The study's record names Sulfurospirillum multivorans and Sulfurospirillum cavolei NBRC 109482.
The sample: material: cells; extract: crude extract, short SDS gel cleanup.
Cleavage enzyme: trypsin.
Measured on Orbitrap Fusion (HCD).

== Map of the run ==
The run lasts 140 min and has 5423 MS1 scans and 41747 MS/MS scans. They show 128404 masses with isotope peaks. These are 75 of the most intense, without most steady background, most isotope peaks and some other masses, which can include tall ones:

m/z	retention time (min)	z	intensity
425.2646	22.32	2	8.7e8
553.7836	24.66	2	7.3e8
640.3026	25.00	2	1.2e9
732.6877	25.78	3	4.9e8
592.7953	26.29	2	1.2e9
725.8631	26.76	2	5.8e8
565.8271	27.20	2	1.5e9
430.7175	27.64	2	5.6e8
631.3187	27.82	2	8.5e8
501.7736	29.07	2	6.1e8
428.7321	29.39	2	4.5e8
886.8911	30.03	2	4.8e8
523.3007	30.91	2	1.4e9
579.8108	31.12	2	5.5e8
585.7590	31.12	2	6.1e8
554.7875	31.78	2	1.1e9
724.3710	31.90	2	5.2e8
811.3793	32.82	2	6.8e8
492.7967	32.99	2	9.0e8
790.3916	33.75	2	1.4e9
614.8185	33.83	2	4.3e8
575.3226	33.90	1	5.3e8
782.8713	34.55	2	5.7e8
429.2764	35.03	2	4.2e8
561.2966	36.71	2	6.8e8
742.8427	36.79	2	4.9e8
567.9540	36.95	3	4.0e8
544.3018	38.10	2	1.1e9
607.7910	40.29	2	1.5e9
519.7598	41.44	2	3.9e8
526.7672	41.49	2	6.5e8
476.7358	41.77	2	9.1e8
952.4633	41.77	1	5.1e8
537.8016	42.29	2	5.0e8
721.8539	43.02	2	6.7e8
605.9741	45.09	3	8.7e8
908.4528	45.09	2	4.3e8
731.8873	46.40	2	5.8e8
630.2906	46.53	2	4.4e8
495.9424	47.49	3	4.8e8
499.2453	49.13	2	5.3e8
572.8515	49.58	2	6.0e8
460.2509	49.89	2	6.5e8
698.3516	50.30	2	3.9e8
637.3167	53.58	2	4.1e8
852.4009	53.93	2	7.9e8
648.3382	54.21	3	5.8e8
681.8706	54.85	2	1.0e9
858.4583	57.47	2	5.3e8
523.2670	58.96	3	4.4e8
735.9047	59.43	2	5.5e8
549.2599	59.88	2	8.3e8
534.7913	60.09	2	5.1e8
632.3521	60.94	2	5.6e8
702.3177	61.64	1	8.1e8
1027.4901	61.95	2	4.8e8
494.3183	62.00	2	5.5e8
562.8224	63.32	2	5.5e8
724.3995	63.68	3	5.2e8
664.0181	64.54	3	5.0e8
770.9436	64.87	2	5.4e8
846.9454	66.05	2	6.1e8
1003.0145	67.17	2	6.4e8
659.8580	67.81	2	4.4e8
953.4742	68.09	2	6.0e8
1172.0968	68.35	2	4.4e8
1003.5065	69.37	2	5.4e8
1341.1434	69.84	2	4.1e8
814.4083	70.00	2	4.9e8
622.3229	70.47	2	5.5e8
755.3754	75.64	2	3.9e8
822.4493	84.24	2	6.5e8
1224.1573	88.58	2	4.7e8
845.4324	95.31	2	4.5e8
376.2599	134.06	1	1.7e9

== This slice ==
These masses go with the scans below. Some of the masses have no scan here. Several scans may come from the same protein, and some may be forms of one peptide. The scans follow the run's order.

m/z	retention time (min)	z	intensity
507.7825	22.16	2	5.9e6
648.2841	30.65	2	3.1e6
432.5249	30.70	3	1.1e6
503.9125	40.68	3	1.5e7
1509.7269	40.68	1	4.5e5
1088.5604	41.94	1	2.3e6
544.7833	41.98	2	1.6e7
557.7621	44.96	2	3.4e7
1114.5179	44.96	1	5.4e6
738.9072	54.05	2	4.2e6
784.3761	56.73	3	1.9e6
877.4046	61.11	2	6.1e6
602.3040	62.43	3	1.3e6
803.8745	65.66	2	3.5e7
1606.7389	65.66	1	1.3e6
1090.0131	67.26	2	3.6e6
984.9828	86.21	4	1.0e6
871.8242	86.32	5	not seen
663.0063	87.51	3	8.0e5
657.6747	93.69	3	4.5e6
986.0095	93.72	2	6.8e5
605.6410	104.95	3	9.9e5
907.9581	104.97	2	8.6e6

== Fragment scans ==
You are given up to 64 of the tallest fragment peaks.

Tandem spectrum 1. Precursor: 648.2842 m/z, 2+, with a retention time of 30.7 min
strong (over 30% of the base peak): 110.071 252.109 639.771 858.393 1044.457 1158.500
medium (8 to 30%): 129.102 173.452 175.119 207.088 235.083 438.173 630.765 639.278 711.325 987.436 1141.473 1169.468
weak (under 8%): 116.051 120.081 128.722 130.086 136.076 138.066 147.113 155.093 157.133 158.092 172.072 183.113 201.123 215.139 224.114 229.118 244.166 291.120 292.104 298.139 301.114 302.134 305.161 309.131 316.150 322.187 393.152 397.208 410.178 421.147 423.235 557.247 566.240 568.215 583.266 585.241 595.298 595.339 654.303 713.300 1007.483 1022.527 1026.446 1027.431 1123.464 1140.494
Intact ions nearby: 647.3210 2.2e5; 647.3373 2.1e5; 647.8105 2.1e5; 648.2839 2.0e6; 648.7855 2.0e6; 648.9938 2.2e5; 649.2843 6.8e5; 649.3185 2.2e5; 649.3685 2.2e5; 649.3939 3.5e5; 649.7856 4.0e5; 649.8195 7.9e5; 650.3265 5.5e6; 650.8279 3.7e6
Proposed sequence: HNGEFGAC[Carbamidomethyl]TFR
Certainty: 99%
Assignments:
| m/z | ion |
|---|---|
| 175.119 | y1 +R |
| 322.187 | y2 +F |
| 423.235 | y3 +T |
| 583.266 | y4 +C[Carbamidomethyl] |
| 654.303 | y5 +A |
| 711.325 | y6 +G |
| 858.393 | y7 +F |
| 987.436 | y8 +E |
| 1044.457 | y9 +G |
| 1158.500 | y10 +N |
| 252.109 | b2 +HN |
| 309.131 | b3 +G |
| 438.173 | b4 +E |
| 585.241 | b5 +F |
| 713.300 | b7 +GA |
| 158.092 | y1-17 |
| 305.161 | y2-17 |
| 566.240 | y4-17 |
| 1026.446 | y9-18 |
| 1027.431 | y9-17 |
| 1140.494 | y10-18 |
| 1141.473 | y10-17 |
| 235.083 | b2-17 |
| 291.120 | b3-18 |
| 292.104 | b3-17 |
| 421.147 | b4-17 |
| 568.215 | b5-17 |
| 224.114 | a2 |
| 410.178 | a4 |
| 557.247 | a5 |
| 639.278 | precursor-18^2 |
| 639.771 | precursor-17^2 |
| 172.072 | internal-NG |
| 301.114 | internal-NGE |
| 110.071 | immonium H |
| 120.081 | immonium F |

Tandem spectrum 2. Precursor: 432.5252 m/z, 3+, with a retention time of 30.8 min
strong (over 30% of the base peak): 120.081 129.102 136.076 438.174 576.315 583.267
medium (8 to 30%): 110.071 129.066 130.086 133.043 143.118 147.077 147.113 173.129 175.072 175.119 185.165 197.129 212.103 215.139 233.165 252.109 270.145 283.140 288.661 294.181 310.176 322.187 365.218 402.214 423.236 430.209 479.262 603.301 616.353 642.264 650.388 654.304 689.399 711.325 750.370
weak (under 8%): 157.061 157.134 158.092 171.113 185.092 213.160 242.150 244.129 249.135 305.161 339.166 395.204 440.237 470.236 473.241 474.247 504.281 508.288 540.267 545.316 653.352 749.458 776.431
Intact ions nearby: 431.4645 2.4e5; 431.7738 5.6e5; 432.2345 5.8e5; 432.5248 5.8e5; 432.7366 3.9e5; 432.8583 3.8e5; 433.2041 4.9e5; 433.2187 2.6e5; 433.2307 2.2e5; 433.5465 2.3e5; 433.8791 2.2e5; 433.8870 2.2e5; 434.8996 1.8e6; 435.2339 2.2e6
The same neutral mass as scan 1, in a different charge state and at about the same time. Shared peaks include that scan's b2, b4, y1, y2, y3, y4, y5 and y6.
Proposed sequence: HNGEFGAC[Carbamidomethyl]TFR
Certainty: 99%
Assignments:
| m/z | ion |
|---|---|
| 175.119 | y1 +R |
| 322.187 | y2 +F |
| 423.236 | y3 +T |
| 583.267 | y4 +C[Carbamidomethyl] |
| 654.304 | y5 +A |
| 711.325 | y6 +G |
| 252.109 | b2 +HN |
| 438.174 | b4 +GE |
| 642.264 | b6 +FG |
| 158.092 | y1-17 |
| 305.161 | y2-17 |
| 110.071 | immonium H |
| 120.081 | immonium F |
| 133.043 | immonium C(cam) |

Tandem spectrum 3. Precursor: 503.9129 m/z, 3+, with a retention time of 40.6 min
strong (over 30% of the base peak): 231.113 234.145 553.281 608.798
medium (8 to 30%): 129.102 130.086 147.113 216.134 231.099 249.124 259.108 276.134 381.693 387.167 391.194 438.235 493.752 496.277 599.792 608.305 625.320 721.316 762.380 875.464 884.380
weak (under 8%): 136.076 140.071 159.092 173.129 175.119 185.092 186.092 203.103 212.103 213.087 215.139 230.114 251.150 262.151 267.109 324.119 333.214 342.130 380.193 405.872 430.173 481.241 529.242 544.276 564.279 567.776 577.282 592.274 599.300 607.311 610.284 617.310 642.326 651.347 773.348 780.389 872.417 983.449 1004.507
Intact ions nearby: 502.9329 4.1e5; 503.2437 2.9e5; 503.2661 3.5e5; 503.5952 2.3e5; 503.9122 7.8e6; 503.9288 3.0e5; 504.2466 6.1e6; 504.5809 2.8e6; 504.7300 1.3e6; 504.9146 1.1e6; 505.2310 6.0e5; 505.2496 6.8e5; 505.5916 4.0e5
Proposed sequence: EFQTELHEYVSK
Certainty: 99%
Assignments:
| m/z | ion |
|---|---|
| 147.113 | y1 +K |
| 234.145 | y2 +S |
| 333.214 | y3 +V |
| 496.277 | y4 +Y |
| 625.320 | y5 +E |
| 762.380 | y6 +H |
| 381.693 | y6^2 |
| 875.464 | y7 +L |
| 438.235 | y7^2 |
| 1004.507 | y8 +E |
| 553.281 | y9^2 +T |
| 617.310 | y10^2 +Q |
| 129.102 | y1-18 |
| 130.086 | y1-17 |
| 216.134 | y2-18 |
| 607.311 | y5-18 |
| 493.752 | y8-18^2 |
| 544.276 | y9-18^2 |
| 608.305 | y10-18^2 |
| 608.798 | y10-17^2 |
| 259.108 | b2-18 |
| 387.167 | b3-18 |
| 249.124 | a2 |
| 203.103 | internal-TE-28 |
| 212.103 | internal-QT-18 |
| 213.087 | internal-TE-18 |
| 230.114 | internal-QT |
| 231.099 | internal-TE |
| 251.150 | internal-LH |
| 267.109 | internal-HE |
| 276.134 | internal-FQ |
| 380.193 | internal-ELH |
| 430.173 | internal-HEY |
| 481.241 | internal-TELH |
| 529.242 | internal-HEYV |
| 136.076 | immonium Y |

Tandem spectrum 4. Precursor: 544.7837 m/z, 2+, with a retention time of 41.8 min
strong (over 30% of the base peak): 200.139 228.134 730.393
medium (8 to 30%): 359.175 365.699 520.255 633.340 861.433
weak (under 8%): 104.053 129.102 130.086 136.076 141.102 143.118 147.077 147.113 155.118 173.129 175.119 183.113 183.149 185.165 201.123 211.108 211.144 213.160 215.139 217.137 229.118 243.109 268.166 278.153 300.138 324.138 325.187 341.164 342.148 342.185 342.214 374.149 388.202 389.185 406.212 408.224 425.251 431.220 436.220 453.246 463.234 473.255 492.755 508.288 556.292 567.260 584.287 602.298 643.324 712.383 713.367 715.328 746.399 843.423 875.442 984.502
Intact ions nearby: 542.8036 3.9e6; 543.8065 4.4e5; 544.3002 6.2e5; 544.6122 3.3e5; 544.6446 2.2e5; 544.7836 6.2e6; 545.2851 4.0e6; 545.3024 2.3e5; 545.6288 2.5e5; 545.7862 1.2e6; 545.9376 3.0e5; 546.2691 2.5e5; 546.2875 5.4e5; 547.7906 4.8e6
Proposed sequence: NLMPIGGQMK
Certainty: 99%
Assignments:
| m/z | ion |
|---|---|
| 147.113 | y1 +K |
| 278.153 | y2 +M |
| 406.212 | y3 +Q |
| 463.234 | y4 +G |
| 520.255 | y5 +G |
| 633.340 | y6 +I |
| 730.393 | y7 +P |
| 365.699 | y7^2 |
| 861.433 | y8 +M |
| 431.220 | y8^2 |
| 228.134 | b2 +NL |
| 359.175 | b3 +M |
| 129.102 | y1-18 |
| 130.086 | y1-17 |
| 388.202 | y3-18 |
| 389.185 | y3-17 |
| 713.367 | y7-17 |
| 211.108 | b2-17 |
| 341.164 | b3-18 |
| 342.148 | b3-17 |
| 200.139 | a2 |
| 183.149 | internal-PI-28 |
| 211.144 | internal-PI |
| 243.109 | internal-GGQ |
| 268.166 | internal-PIG |
| 325.187 | internal-PIGG |
| 342.185 | internal-LMP |
| 374.149 | internal-GGQM |
| 453.246 | internal-PIGGQ |
| 584.287 | internal-PIGGQM |
| 104.053 | immonium M |

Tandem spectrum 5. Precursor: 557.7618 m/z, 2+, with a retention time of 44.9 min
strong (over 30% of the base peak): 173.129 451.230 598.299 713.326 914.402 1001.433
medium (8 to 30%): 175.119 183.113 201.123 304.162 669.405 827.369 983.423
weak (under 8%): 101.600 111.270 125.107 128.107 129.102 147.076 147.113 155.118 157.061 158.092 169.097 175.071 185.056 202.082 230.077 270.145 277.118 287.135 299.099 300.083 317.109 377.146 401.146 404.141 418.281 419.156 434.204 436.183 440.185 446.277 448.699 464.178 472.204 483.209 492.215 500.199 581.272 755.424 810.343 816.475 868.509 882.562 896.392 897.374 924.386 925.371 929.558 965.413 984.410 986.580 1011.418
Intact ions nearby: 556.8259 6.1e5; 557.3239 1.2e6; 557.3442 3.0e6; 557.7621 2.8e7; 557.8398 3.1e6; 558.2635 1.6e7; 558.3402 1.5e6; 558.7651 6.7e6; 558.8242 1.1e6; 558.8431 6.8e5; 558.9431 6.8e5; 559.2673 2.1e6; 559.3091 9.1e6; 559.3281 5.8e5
Proposed sequence: LSSNDFFER
Certainty: 99%
Assignments:
| m/z | ion |
|---|---|
| 175.119 | y1 +R |
| 304.162 | y2 +E |
| 451.230 | y3 +F |
| 598.299 | y4 +F |
| 713.326 | y5 +D |
| 827.369 | y6 +N |
| 914.402 | y7 +S |
| 1001.433 | y8 +S |
| 201.123 | b2 +LS |
| 158.092 | y1-17 |
| 287.135 | y2-17 |
| 434.204 | y3-17 |
| 581.272 | y4-17 |
| 810.343 | y6-17 |
| 896.392 | y7-18 |
| 897.374 | y7-17 |
| 448.699 | y7-18^2 |
| 983.423 | y8-18 |
| 984.410 | y8-17 |
| 492.215 | y8-18^2 |
| 183.113 | b2-18 |
| 270.145 | b3-18 |
| 500.199 | b5-17 |
| 173.129 | a2 |
| 147.076 | internal-SS-28 |
| 157.061 | internal-SS-18 |
| 175.071 | internal-SS |
| 202.082 | internal-SN |
| 230.077 | internal-ND |
| 277.118 | internal-FE |
| 299.099 | internal-SND-18 |
| 317.109 | internal-SND |
| 377.146 | internal-NDF |
| 404.141 | internal-SSND |
| 464.178 | internal-SNDF |
Probable co-eluting peptide: KGLFPAVGAVR [z=2] - b4 446.277, y7 669.405, y8 816.475, y9 929.558, y10 986.580

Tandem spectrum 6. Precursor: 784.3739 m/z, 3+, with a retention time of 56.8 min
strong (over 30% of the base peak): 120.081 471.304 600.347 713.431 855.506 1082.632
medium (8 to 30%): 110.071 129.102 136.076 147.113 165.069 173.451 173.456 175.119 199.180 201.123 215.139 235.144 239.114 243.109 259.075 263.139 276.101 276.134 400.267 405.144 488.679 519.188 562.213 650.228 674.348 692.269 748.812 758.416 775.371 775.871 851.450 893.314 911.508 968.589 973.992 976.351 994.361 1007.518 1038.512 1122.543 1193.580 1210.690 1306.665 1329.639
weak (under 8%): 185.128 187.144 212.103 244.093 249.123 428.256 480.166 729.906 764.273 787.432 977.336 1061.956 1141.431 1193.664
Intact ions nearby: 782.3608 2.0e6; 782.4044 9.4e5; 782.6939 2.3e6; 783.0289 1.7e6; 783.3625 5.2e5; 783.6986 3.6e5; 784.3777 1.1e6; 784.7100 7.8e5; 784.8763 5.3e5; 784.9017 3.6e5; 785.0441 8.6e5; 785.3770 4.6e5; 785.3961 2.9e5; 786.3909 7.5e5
Proposed sequence: M[Oxidation]QENMNETFQNLAALEAPKR
Certainty: 99%
Assignments:
| m/z | ion |
|---|---|
| 175.119 | y1 +R |
| 400.267 | y3 +PK |
| 471.304 | y4 +A |
| 600.347 | y5 +E |
| 713.431 | y6 +L |
| 855.506 | y8 +AA |
| 428.256 | y8^2 |
| 968.589 | y9 +L |
| 1082.632 | y10 +N |
| 1210.690 | y11 +Q |
| 729.906 | y13^2 +TF |
| 851.450 | y15^2 +NE |
| 973.992 | y17^2 +NM |
| 1038.512 | y18^2 +E |
| 276.101 | b2 +M[Oxidation]Q |
| 405.144 | b3 +E |
| 519.188 | b4 +N |
| 650.228 | b5 +M |
| 764.273 | b6 +N |
| 893.314 | b7 +E |
| 994.361 | b8 +T |
| 1141.431 | b9 +F |
| 1193.664 | y11-17 |
| 212.103 | b2-64 |
| 259.075 | b2-17 |
| 976.351 | b8-18 |
| 977.336 | b8-17 |
| 185.128 | internal-LA |
| 243.109 | internal-QN |
| 244.093 | internal-EN |
| 249.123 | internal-TF |
| 276.134 | internal-FQ |
| 120.081 | immonium F |

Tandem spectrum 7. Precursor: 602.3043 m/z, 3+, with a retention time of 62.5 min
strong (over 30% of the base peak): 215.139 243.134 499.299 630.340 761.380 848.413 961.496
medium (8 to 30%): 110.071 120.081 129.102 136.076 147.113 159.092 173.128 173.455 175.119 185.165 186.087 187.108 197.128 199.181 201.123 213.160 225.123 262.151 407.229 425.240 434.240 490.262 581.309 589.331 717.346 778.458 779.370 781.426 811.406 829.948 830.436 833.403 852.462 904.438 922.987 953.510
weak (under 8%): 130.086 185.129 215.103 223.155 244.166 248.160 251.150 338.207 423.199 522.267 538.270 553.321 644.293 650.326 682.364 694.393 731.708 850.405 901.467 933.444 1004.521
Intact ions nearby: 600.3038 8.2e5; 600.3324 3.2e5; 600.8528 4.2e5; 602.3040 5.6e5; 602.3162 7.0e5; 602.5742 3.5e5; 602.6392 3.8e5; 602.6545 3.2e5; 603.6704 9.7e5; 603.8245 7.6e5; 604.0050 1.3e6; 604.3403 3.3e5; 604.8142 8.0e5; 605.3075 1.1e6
Proposed sequence: DVAHVQEATASLFWTK picked at isotope +2
Certainty: 90%
Assignments:
| m/z | ion |
|---|---|
| 147.113 | y1 +K |
| 248.160 | y2 +T |
| 434.240 | y3 +W |
| 581.309 | y4 +F |
| 694.393 | y5 +L |
| 781.426 | y6 +S |
| 852.462 | y7 +A |
| 953.510 | y8 +T |
| 215.103 | b2 +DV |
| 423.199 | b4 +AH |
| 522.267 | b5 +V |
| 650.326 | b6 +Q |
| 779.370 | b7 +E |
| 850.405 | b8 +A |
| 129.102 | y1-18 |
| 130.086 | y1-17 |
| 933.444 | b9-18 |
| 187.108 | a2 |
| 110.071 | immonium H |
| 120.081 | immonium F |
| 159.092 | immonium W |

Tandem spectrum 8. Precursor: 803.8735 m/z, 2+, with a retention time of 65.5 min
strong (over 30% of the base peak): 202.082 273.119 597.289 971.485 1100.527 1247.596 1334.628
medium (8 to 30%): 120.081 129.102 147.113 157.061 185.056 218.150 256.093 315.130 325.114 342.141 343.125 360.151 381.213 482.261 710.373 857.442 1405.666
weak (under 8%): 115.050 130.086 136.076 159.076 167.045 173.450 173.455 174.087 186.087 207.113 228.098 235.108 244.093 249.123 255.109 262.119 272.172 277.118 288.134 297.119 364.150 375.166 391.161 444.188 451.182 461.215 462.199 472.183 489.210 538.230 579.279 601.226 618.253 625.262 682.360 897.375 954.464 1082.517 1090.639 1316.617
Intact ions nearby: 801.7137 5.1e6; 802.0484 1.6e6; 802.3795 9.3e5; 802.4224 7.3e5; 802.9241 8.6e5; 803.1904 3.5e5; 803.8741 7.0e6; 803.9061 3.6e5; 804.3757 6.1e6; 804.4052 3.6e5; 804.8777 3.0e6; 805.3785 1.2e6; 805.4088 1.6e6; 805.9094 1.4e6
Proposed sequence: SNASFENFIDTYAK
Certainty: 99%
Assignments:
| m/z | ion |
|---|---|
| 147.113 | y1 +K |
| 218.150 | y2 +A |
| 381.213 | y3 +Y |
| 482.261 | y4 +T |
| 597.289 | y5 +D |
| 710.373 | y6 +I |
| 857.442 | y7 +F |
| 971.485 | y8 +N |
| 1100.527 | y9 +E |
| 1247.596 | y10 +F |
| 1334.628 | y11 +S |
| 1405.666 | y12 +A |
| 202.082 | b2 +SN |
| 273.119 | b3 +A |
| 360.151 | b4 +S |
| 897.375 | b8 |
| 129.102 | y1-18 |
| 130.086 | y1-17 |
| 579.279 | y5-18 |
| 954.464 | y8-17 |
| 1082.517 | y9-18 |
| 1316.617 | y11-18 |
| 185.056 | b2-17 |
| 255.109 | b3-18 |
| 256.093 | b3-17 |
| 342.141 | b4-18 |
| 343.125 | b4-17 |
| 489.210 | b5-18 |
| 618.253 | b6-18 |
| 174.087 | a2 |
| 159.076 | internal-AS |
| 186.087 | internal-NA |
| 207.113 | internal-SF-28 |
| 235.108 | internal-SF |
| 244.093 | internal-EN |
| 249.123 | internal-FE-28 |
| 262.119 | internal-NF |
| 277.118 | internal-FE |
| 364.150 | internal-SFE |
| 391.161 | internal-FEN |
| 451.182 | internal-DTYA |
| 538.230 | internal-FENF |
| 120.081 | immonium F |
| 136.076 | immonium Y |

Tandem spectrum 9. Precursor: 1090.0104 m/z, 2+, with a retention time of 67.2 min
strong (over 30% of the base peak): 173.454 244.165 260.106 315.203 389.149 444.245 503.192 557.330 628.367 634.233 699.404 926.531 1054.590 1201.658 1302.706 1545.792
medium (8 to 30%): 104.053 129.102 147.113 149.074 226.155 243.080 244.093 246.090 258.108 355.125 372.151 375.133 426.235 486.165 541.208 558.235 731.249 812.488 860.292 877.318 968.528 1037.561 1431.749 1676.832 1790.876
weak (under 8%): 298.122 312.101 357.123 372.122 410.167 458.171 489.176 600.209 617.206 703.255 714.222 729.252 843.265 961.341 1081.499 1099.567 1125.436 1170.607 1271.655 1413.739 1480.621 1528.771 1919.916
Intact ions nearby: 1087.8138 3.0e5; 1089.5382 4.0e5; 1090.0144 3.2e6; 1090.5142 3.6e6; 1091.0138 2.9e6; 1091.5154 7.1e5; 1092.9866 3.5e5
Proposed sequence: MQENMNETFQNLAALEAPK
Certainty: 99%
Assignments:
| m/z | ion |
|---|---|
| 147.113 | y1 +K |
| 244.165 | y2 +P |
| 315.203 | y3 +A |
| 444.245 | y4 +E |
| 557.330 | y5 +L |
| 628.367 | y6 +A |
| 699.404 | y7 +A |
| 812.488 | y8 +L |
| 926.531 | y9 +N |
| 1054.590 | y10 +Q |
| 1201.658 | y11 +F |
| 1302.706 | y12 +T |
| 1431.749 | y13 +E |
| 1545.792 | y14 +N |
| 1676.832 | y15 +M |
| 1790.876 | y16 +N |
| 1919.916 | y17 +E |
| 260.106 | b2 +MQ |
| 389.149 | b3 +E |
| 503.192 | b4 +N |
| 634.233 | b5 +M |
| 877.318 | b7 +NE |
| 1125.436 | b9 +TF |
| 1480.621 | b12 +QNL |
| 129.102 | y1-18 |
| 226.155 | y2-18 |
| 426.235 | y4-18 |
| 1037.561 | y10-17 |
| 1413.739 | y13-18 |
| 1528.771 | y14-17 |
| 243.080 | b2-17 |
| 372.122 | b3-17 |
| 486.165 | b4-17 |
| 617.206 | b5-17 |
| 731.249 | b6-17 |
| 860.292 | b7-17 |
| 961.341 | b8-17 |
| 1081.499 | precursor-17^2 |
| 244.093 | internal-EN |
| 246.090 | internal-NM |
| 258.108 | internal-QE |
| 357.123 | internal-ENM-18 |
| 372.151 | internal-QEN |
| 375.133 | internal-ENM |
| 489.176 | internal-ENMN |
| 104.053 | immonium M |

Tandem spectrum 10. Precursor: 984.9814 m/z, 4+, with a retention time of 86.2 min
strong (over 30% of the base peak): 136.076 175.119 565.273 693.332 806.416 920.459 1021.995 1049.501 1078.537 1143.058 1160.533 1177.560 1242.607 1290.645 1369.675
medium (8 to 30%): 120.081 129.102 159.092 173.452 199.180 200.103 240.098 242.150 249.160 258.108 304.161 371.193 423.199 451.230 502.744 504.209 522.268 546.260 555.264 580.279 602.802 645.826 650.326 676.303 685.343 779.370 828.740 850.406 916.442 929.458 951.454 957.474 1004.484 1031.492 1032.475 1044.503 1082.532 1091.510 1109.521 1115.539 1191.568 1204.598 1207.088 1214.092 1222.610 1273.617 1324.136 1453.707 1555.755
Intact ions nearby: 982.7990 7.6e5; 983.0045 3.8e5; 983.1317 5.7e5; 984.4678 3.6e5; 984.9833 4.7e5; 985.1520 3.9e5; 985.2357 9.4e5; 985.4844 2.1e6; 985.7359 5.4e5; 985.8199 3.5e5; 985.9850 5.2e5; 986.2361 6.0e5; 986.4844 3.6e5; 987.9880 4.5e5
Proposed sequence: DVAHVQEATASLFWTKEEIEQAYLQENLQNFER
Certainty: 99%
Assignments:
| m/z | ion |
|---|---|
| 175.119 | y1 +R |
| 304.161 | y2 +E |
| 451.230 | y3 +F |
| 565.273 | y4 +N |
| 693.332 | y5 +Q |
| 806.416 | y6 +L |
| 920.459 | y7 +N |
| 1049.501 | y8 +E |
| 1177.560 | y9 +Q |
| 1290.645 | y10 +L |
| 645.826 | y10^2 |
| 1453.707 | y11 +Y |
| 423.199 | b4 |
| 522.268 | b5 +V |
| 650.326 | b6 +Q |
| 779.370 | b7 +E |
| 850.406 | b8 +A |
| 951.454 | b9 +T |
| 1109.521 | b11 +AS |
| 555.264 | b11^2 |
| 1222.610 | b12 +L |
| 1369.675 | b13 +F |
| 685.343 | b13^2 |
| 1555.755 | b14 +W |
| 957.474 | b17^2 +TKE |
| 1021.995 | b18^2 +E |
| 1078.537 | b19^2 +I |
| 1143.058 | b20^2 +E |
| 1207.088 | b21^2 +Q |
| 1242.607 | b22^2 +A |
| 828.740 | b22^3 |
| 1324.136 | b23^2 +Y |
| 1044.503 | b27^3 |
| 676.303 | y5-17 |
| 1031.492 | y8-18 |
| 1032.475 | y8-17 |
| 1160.533 | y9-17 |
| 580.279 | y9-18^2 |
| 1273.617 | y10-17 |
| 1004.484 | b10-18 |
| 502.744 | b10-18^2 |
| 1091.510 | b11-18 |
| 546.260 | b11-18^2 |
| 1204.598 | b12-18 |
| 602.802 | b12-18^2 |
| 200.103 | internal-QA |
| 240.098 | internal-QE-18 |
| 242.150 | internal-LQ |
| 258.108 | internal-QE |
| 371.193 | internal-IEQ |
| 120.081 | immonium F |
| 136.076 | immonium Y |
| 159.092 | immonium W |

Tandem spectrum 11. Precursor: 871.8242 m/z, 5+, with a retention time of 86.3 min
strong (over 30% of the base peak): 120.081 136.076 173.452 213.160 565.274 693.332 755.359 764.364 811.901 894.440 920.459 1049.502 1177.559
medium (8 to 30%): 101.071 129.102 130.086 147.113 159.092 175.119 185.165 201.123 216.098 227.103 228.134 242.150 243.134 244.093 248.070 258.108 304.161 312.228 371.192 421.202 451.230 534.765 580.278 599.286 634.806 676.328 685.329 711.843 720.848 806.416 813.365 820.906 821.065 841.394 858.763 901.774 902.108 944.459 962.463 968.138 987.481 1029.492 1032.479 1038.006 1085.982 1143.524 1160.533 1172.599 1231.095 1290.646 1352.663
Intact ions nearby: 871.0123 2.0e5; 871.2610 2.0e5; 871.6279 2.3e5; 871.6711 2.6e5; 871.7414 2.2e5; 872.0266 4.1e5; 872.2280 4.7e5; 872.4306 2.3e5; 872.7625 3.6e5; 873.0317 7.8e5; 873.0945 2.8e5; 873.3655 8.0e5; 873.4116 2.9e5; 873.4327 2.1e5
Compared with scan 10, this peptide measures about 418.19 Da heavier. Shared peaks include that scan's y3, y4, y5, y6, y7, y8, y9 and y10. Moved by the same mass, divided by the ion's charge: that scan's b4 to 841.394 (b7 here), b11^2 to 764.364 (b14^2 here), b13^2 to 894.440 (b16^2 here), b18^2 to 1231.095 (b21^2 here), b22^3 to 968.138 (b25^3 here).
Proposed sequence: FDRDVAHVQEATASLFWTKEEIEQAYLQENLQNFER
Certainty: 99%
Assignments:
| m/z | ion |
|---|---|
| 175.119 | y1 +R |
| 304.161 | y2 +E |
| 451.230 | y3 +F |
| 565.274 | y4 +N |
| 693.332 | y5 +Q |
| 806.416 | y6 +L |
| 920.459 | y7 +N |
| 1049.502 | y8 +E |
| 1177.559 | y9 +Q |
| 1290.646 | y10 +L |
| 841.394 | b7 |
| 421.202 | b7^2 |
| 534.765 | b9^2 +VQ |
| 599.286 | b10^2 +E |
| 634.806 | b11^2 +A |
| 685.329 | b12^2 +T |
| 720.848 | b13^2 +A |
| 764.364 | b14^2 +S |
| 820.906 | b15^2 +L |
| 894.440 | b16^2 +F |
| 987.481 | b17^2 +W |
| 1038.006 | b18^2 +T |
| 1231.095 | b21^2 +KEE |
| 821.065 | b21^3 |
| 858.763 | b22^3 +I |
| 901.774 | b23^3 +E |
| 944.459 | b24^3 +Q |
| 968.138 | b25^3 +A |
| 1032.479 | y8-17 |
| 1160.533 | y9-17 |
| 580.278 | y9-18^2 |
| 676.328 | b12-18^2 |
| 711.843 | b13-18^2 |
| 755.359 | b14-18^2 |
| 811.901 | b15-18^2 |
| 1029.492 | b18-17^2 |
| 201.123 | internal-SL |
| 216.098 | internal-EN-28 |
| 228.134 | internal-VQ |
| 242.150 | internal-LQ |
| 243.134 | internal-EI |
| 244.093 | internal-EN |
| 258.108 | internal-QE |
| 371.192 | internal-IEQ |
| 101.071 | immonium Q |
| 120.081 | immonium F |
| 136.076 | immonium Y |
| 159.092 | immonium W |
| 902.108 | b23^3 13C |

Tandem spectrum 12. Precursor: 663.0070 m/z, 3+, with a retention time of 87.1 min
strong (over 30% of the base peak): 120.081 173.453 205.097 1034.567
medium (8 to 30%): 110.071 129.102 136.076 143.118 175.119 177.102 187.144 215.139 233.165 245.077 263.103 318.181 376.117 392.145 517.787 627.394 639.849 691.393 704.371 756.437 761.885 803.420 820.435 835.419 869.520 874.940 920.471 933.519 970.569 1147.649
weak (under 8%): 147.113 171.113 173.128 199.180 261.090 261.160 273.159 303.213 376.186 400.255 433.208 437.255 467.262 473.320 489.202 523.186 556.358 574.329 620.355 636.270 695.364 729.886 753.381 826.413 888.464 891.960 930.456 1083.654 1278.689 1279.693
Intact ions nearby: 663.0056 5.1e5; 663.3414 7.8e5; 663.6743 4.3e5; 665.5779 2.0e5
Proposed sequence: FGLFDEMLTLEAM[Oxidation]AVKR
Certainty: 99%
Assignments:
| m/z | ion |
|---|---|
| 175.119 | y1 +R |
| 303.213 | y2 +K |
| 473.320 | y4 +AV |
| 620.355 | y5 +M[Oxidation] |
| 691.393 | y6 +A |
| 820.435 | y7 +E |
| 933.519 | y8 +L |
| 467.262 | y8^2 |
| 1034.567 | y9 +T |
| 517.787 | y9^2 |
| 1147.649 | y10 +L |
| 574.329 | y10^2 |
| 1278.689 | y11 +M |
| 639.849 | y11^2 |
| 704.371 | y12^2 +E |
| 761.885 | y13^2 +D |
| 835.419 | y14^2 +F |
| 891.960 | y15^2 +L |
| 920.471 | y16^2 +G |
| 205.097 | b2 +FG |
| 318.181 | b3 +L |
| 556.358 | y5-64 |
| 627.394 | y6-64 |
| 756.437 | y7-64 |
| 869.520 | y8-64 |
| 970.569 | y9-64 |
| 1083.654 | y10-64 |
| 695.364 | y12-18^2 |
| 729.886 | y13-64^2 |
| 803.420 | y14-64^2 |
| 826.413 | y14-18^2 |
| 177.102 | a2 |
| 143.118 | internal-GL-28 |
| 171.113 | internal-GL |
| 187.144 | internal-LT-28 |
| 215.139 | internal-LT |
| 233.165 | internal-LF-28 |
| 245.077 | internal-DE |
| 261.090 | internal-EM |
| 261.160 | internal-LF |
| 263.103 | internal-FD |
| 376.117 | internal-DEM |
| 376.186 | internal-LFD |
| 392.145 | internal-FDE |
| 433.208 | internal-GLFD |
| 489.202 | internal-DEML |
| 523.186 | internal-FDEM |
| 120.081 | immonium F |
| 1279.693 | y11 13C |

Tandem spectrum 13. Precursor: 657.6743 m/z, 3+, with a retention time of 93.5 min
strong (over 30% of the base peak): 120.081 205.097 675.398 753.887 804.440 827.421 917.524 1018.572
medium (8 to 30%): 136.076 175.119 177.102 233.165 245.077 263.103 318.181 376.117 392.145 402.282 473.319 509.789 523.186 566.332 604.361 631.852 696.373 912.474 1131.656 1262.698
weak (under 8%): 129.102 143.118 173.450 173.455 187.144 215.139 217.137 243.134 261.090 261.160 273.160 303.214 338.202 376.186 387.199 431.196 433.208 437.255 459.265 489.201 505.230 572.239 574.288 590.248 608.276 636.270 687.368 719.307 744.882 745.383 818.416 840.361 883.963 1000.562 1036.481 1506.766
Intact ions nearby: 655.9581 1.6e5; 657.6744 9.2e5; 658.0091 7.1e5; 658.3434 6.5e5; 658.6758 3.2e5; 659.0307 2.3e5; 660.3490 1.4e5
Against scan 12, this peptide measures about 16.00 Da lighter. Recurring here: scan 12's b2, b3, y1, y2 and y4. Moved by the same mass, divided by the ion's charge: scan 12's y5 to 604.361, y6 to 675.398, y7 to 804.440, y8 to 917.524, y8^2 to 459.265.
Proposed sequence: FGLFDEMLTLEAMAVKR
Certainty: 99%
Assignments:
| m/z | ion |
|---|---|
| 175.119 | y1 +R |
| 303.214 | y2 +K |
| 402.282 | y3 +V |
| 473.319 | y4 +A |
| 604.361 | y5 +M |
| 675.398 | y6 +A |
| 338.202 | y6^2 |
| 804.440 | y7 +E |
| 917.524 | y8 +L |
| 459.265 | y8^2 |
| 1018.572 | y9 +T |
| 509.789 | y9^2 |
| 1131.656 | y10 +L |
| 566.332 | y10^2 |
| 1262.698 | y11 +M |
| 631.852 | y11^2 |
| 696.373 | y12^2 +E |
| 1506.766 | y13 +D |
| 753.887 | y13^2 |
| 827.421 | y14^2 +F |
| 883.963 | y15^2 +L |
| 912.474 | y16^2 +G |
| 205.097 | b2 +FG |
| 318.181 | b3 +L |
| 840.361 | b7 |
| 1000.562 | y9-18 |
| 687.368 | y12-18^2 |
| 744.882 | y13-18^2 |
| 818.416 | y14-18^2 |
| 1036.481 | b9-18 |
| 177.102 | a2 |
| 187.144 | internal-LT-28 |
| 215.139 | internal-LT |
| 233.165 | internal-LF-28 |
| 243.134 | internal-LE |
| 245.077 | internal-DE |
| 261.090 | internal-EM |
| 261.160 | internal-LF |
| 263.103 | internal-FD |
| 376.117 | internal-DEM |
| 376.186 | internal-LFD |
| 392.145 | internal-FDE |
| 433.208 | internal-GLFD |
| 489.201 | internal-DEML |
| 505.230 | internal-LFDE |
| 523.186 | internal-FDEM |
| 120.081 | immonium F |
| 745.383 | y13-18^2 13C |

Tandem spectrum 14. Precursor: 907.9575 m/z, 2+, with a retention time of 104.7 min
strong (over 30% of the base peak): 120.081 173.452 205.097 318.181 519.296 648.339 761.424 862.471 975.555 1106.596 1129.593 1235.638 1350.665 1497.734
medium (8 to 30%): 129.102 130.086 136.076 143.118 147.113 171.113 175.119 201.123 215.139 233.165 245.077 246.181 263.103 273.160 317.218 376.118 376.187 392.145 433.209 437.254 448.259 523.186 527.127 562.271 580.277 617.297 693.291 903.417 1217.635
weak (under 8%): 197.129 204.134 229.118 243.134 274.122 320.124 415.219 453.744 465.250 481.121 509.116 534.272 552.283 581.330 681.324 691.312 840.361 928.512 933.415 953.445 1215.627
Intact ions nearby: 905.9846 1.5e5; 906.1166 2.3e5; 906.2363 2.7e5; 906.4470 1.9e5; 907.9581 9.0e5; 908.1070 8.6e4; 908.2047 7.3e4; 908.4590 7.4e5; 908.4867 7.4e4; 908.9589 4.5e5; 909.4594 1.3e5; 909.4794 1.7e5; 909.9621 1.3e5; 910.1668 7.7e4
Relative to scan 13, the neutral mass is about 156.10 Da lighter. Recurring here: scan 13's b2, b3 and b7. Moved by the same mass: scan 13's y2 to 147.113 (y1 here), y3 to 246.181 (y2 here), y4 to 317.218 (y3 here), y5 to 448.259 (y4 here), y6 to 519.296 (y5 here).
Proposed sequence: FGLFDEMLTLEAMAVK
Certainty: 99%
Assignments:
| m/z | ion |
|---|---|
| 147.113 | y1 +K |
| 246.181 | y2 +V |
| 317.218 | y3 +A |
| 448.259 | y4 +M |
| 519.296 | y5 +A |
| 648.339 | y6 +E |
| 761.424 | y7 +L |
| 862.471 | y8 +T |
| 975.555 | y9 +L |
| 1106.596 | y10 +M |
| 1235.638 | y11 +E |
| 1350.665 | y12 +D |
| 1497.734 | y13 +F |
| 205.097 | b2 +FG |
| 318.181 | b3 +L |
| 465.250 | b4 +F |
| 580.277 | b5 +D |
| 840.361 | b7 +EM |
| 953.445 | b8 +L |
| 129.102 | y1-18 |
| 130.086 | y1-17 |
| 1217.635 | y11-18 |
| 562.271 | b5-18 |
| 691.312 | b6-18 |
| 437.254 | a4 |
| 552.283 | a5 |
| 143.118 | internal-GL-28 |
| 171.113 | internal-GL |
| 197.129 | internal-LT-18 |
| 215.139 | internal-LT |
| 243.134 | internal-LE |
| 245.077 | internal-DE |
| 263.103 | internal-FD |
| 274.122 | internal-AMA |
| 376.118 | internal-DEM |
| 376.187 | internal-LFD |
| 392.145 | internal-FDE |
| 415.219 | internal-TLEA |
| 433.209 | internal-GLFD |
| 523.186 | internal-FDEM |
| 120.081 | immonium F |

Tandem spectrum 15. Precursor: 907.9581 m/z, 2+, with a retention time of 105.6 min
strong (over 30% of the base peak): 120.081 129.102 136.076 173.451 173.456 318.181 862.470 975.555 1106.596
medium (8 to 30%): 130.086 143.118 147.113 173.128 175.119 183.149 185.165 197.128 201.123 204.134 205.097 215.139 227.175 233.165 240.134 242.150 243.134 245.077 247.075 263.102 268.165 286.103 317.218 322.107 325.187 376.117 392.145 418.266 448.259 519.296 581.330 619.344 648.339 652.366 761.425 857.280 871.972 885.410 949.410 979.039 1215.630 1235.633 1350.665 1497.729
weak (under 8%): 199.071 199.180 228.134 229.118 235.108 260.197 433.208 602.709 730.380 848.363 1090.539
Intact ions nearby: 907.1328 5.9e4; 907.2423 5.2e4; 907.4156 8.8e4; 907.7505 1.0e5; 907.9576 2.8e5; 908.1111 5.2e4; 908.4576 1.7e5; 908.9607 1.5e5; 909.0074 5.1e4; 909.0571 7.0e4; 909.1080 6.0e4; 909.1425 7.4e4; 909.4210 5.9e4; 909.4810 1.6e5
Same precursor as scan 14. The peaks in common include scan 14's y6, y7, y8, y9, y10, y11, y12 and y13.
Proposed sequence: FGLFDEMLTLEAMAVK
Certainty: 99%
Assignments:
| m/z | ion |
|---|---|
| 147.113 | y1 +K |
| 317.218 | y3 +AV |
| 448.259 | y4 +M |
| 519.296 | y5 +A |
| 648.339 | y6 +E |
| 761.425 | y7 +L |
| 862.470 | y8 +T |
| 975.555 | y9 +L |
| 1106.596 | y10 +M |
| 1235.633 | y11 +E |
| 1350.665 | y12 +D |
| 1497.729 | y13 +F |
| 205.097 | b2 +FG |
| 318.181 | b3 +L |
| 129.102 | y1-18 |
| 130.086 | y1-17 |
| 376.117 | internal-DEM |
| 392.145 | internal-FDE |
| 433.208 | internal-GLFD |
| 120.081 | immonium F |

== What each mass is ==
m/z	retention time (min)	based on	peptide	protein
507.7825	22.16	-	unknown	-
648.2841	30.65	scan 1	HNGEFGAC[Carbamidomethyl]TFR	Membrane protein (A0AA86ALM7)
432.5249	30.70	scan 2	HNGEFGAC[Carbamidomethyl]TFR	Membrane protein (A0AA86ALM7)
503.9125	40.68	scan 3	EFQTELHEYVSK	Membrane protein (A0AA86ALM7)
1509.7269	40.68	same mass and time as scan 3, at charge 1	EFQTELHEYVSK	Membrane protein (A0AA86ALM7)
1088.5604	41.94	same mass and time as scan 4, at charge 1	NLMPIGGQMK	Membrane protein (A0AA86ALM7)
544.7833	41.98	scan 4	NLMPIGGQMK	Membrane protein (A0AA86ALM7)
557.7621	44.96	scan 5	LSSNDFFER	Membrane protein (A0AA86ALM7)
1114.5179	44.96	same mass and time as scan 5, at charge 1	LSSNDFFER	Membrane protein (A0AA86ALM7)
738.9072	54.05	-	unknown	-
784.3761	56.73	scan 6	M[Oxidation]QENMNETFQNLAALEAPKR	Membrane protein (A0AA86ALM7)
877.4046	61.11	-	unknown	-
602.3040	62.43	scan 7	DVAHVQEATASLFWTK picked at isotope +2	Membrane protein (A0AA86ALM7)
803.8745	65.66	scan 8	SNASFENFIDTYAK	Membrane protein (A0AA86ALM7)
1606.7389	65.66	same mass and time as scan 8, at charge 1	SNASFENFIDTYAK	Membrane protein (A0AA86ALM7)
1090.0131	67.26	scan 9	MQENMNETFQNLAALEAPK	Membrane protein (A0AA86ALM7)
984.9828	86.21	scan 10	DVAHVQEATASLFWTKEEIEQAYLQENLQNFER	Membrane protein (A0AA86ALM7)
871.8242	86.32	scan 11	FDRDVAHVQEATASLFWTKEEIEQAYLQENLQNFER	Membrane protein (A0AA86ALM7)
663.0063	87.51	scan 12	FGLFDEMLTLEAM[Oxidation]AVKR	Membrane protein (A0AA86ALM7)
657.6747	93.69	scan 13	FGLFDEMLTLEAMAVKR	Membrane protein (A0AA86ALM7)
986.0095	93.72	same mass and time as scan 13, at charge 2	FGLFDEMLTLEAMAVKR	Membrane protein (A0AA86ALM7)
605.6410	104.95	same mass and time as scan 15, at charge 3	FGLFDEMLTLEAMAVK	Membrane protein (A0AA86ALM7)
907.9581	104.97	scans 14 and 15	FGLFDEMLTLEAMAVK	Membrane protein (A0AA86ALM7)

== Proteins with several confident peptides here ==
- Scans 1, 2, 3, 4, 5, 6, 7, 8, 9, 10, 11, 12, 13, 14 and 15: 12 peptides of Membrane protein (SMUL_1253, A0AA86ALM7). These scans cover residues 14-33, 86-96, 101-136, 217-252, 260-268 and 277-293 of its 397 residues.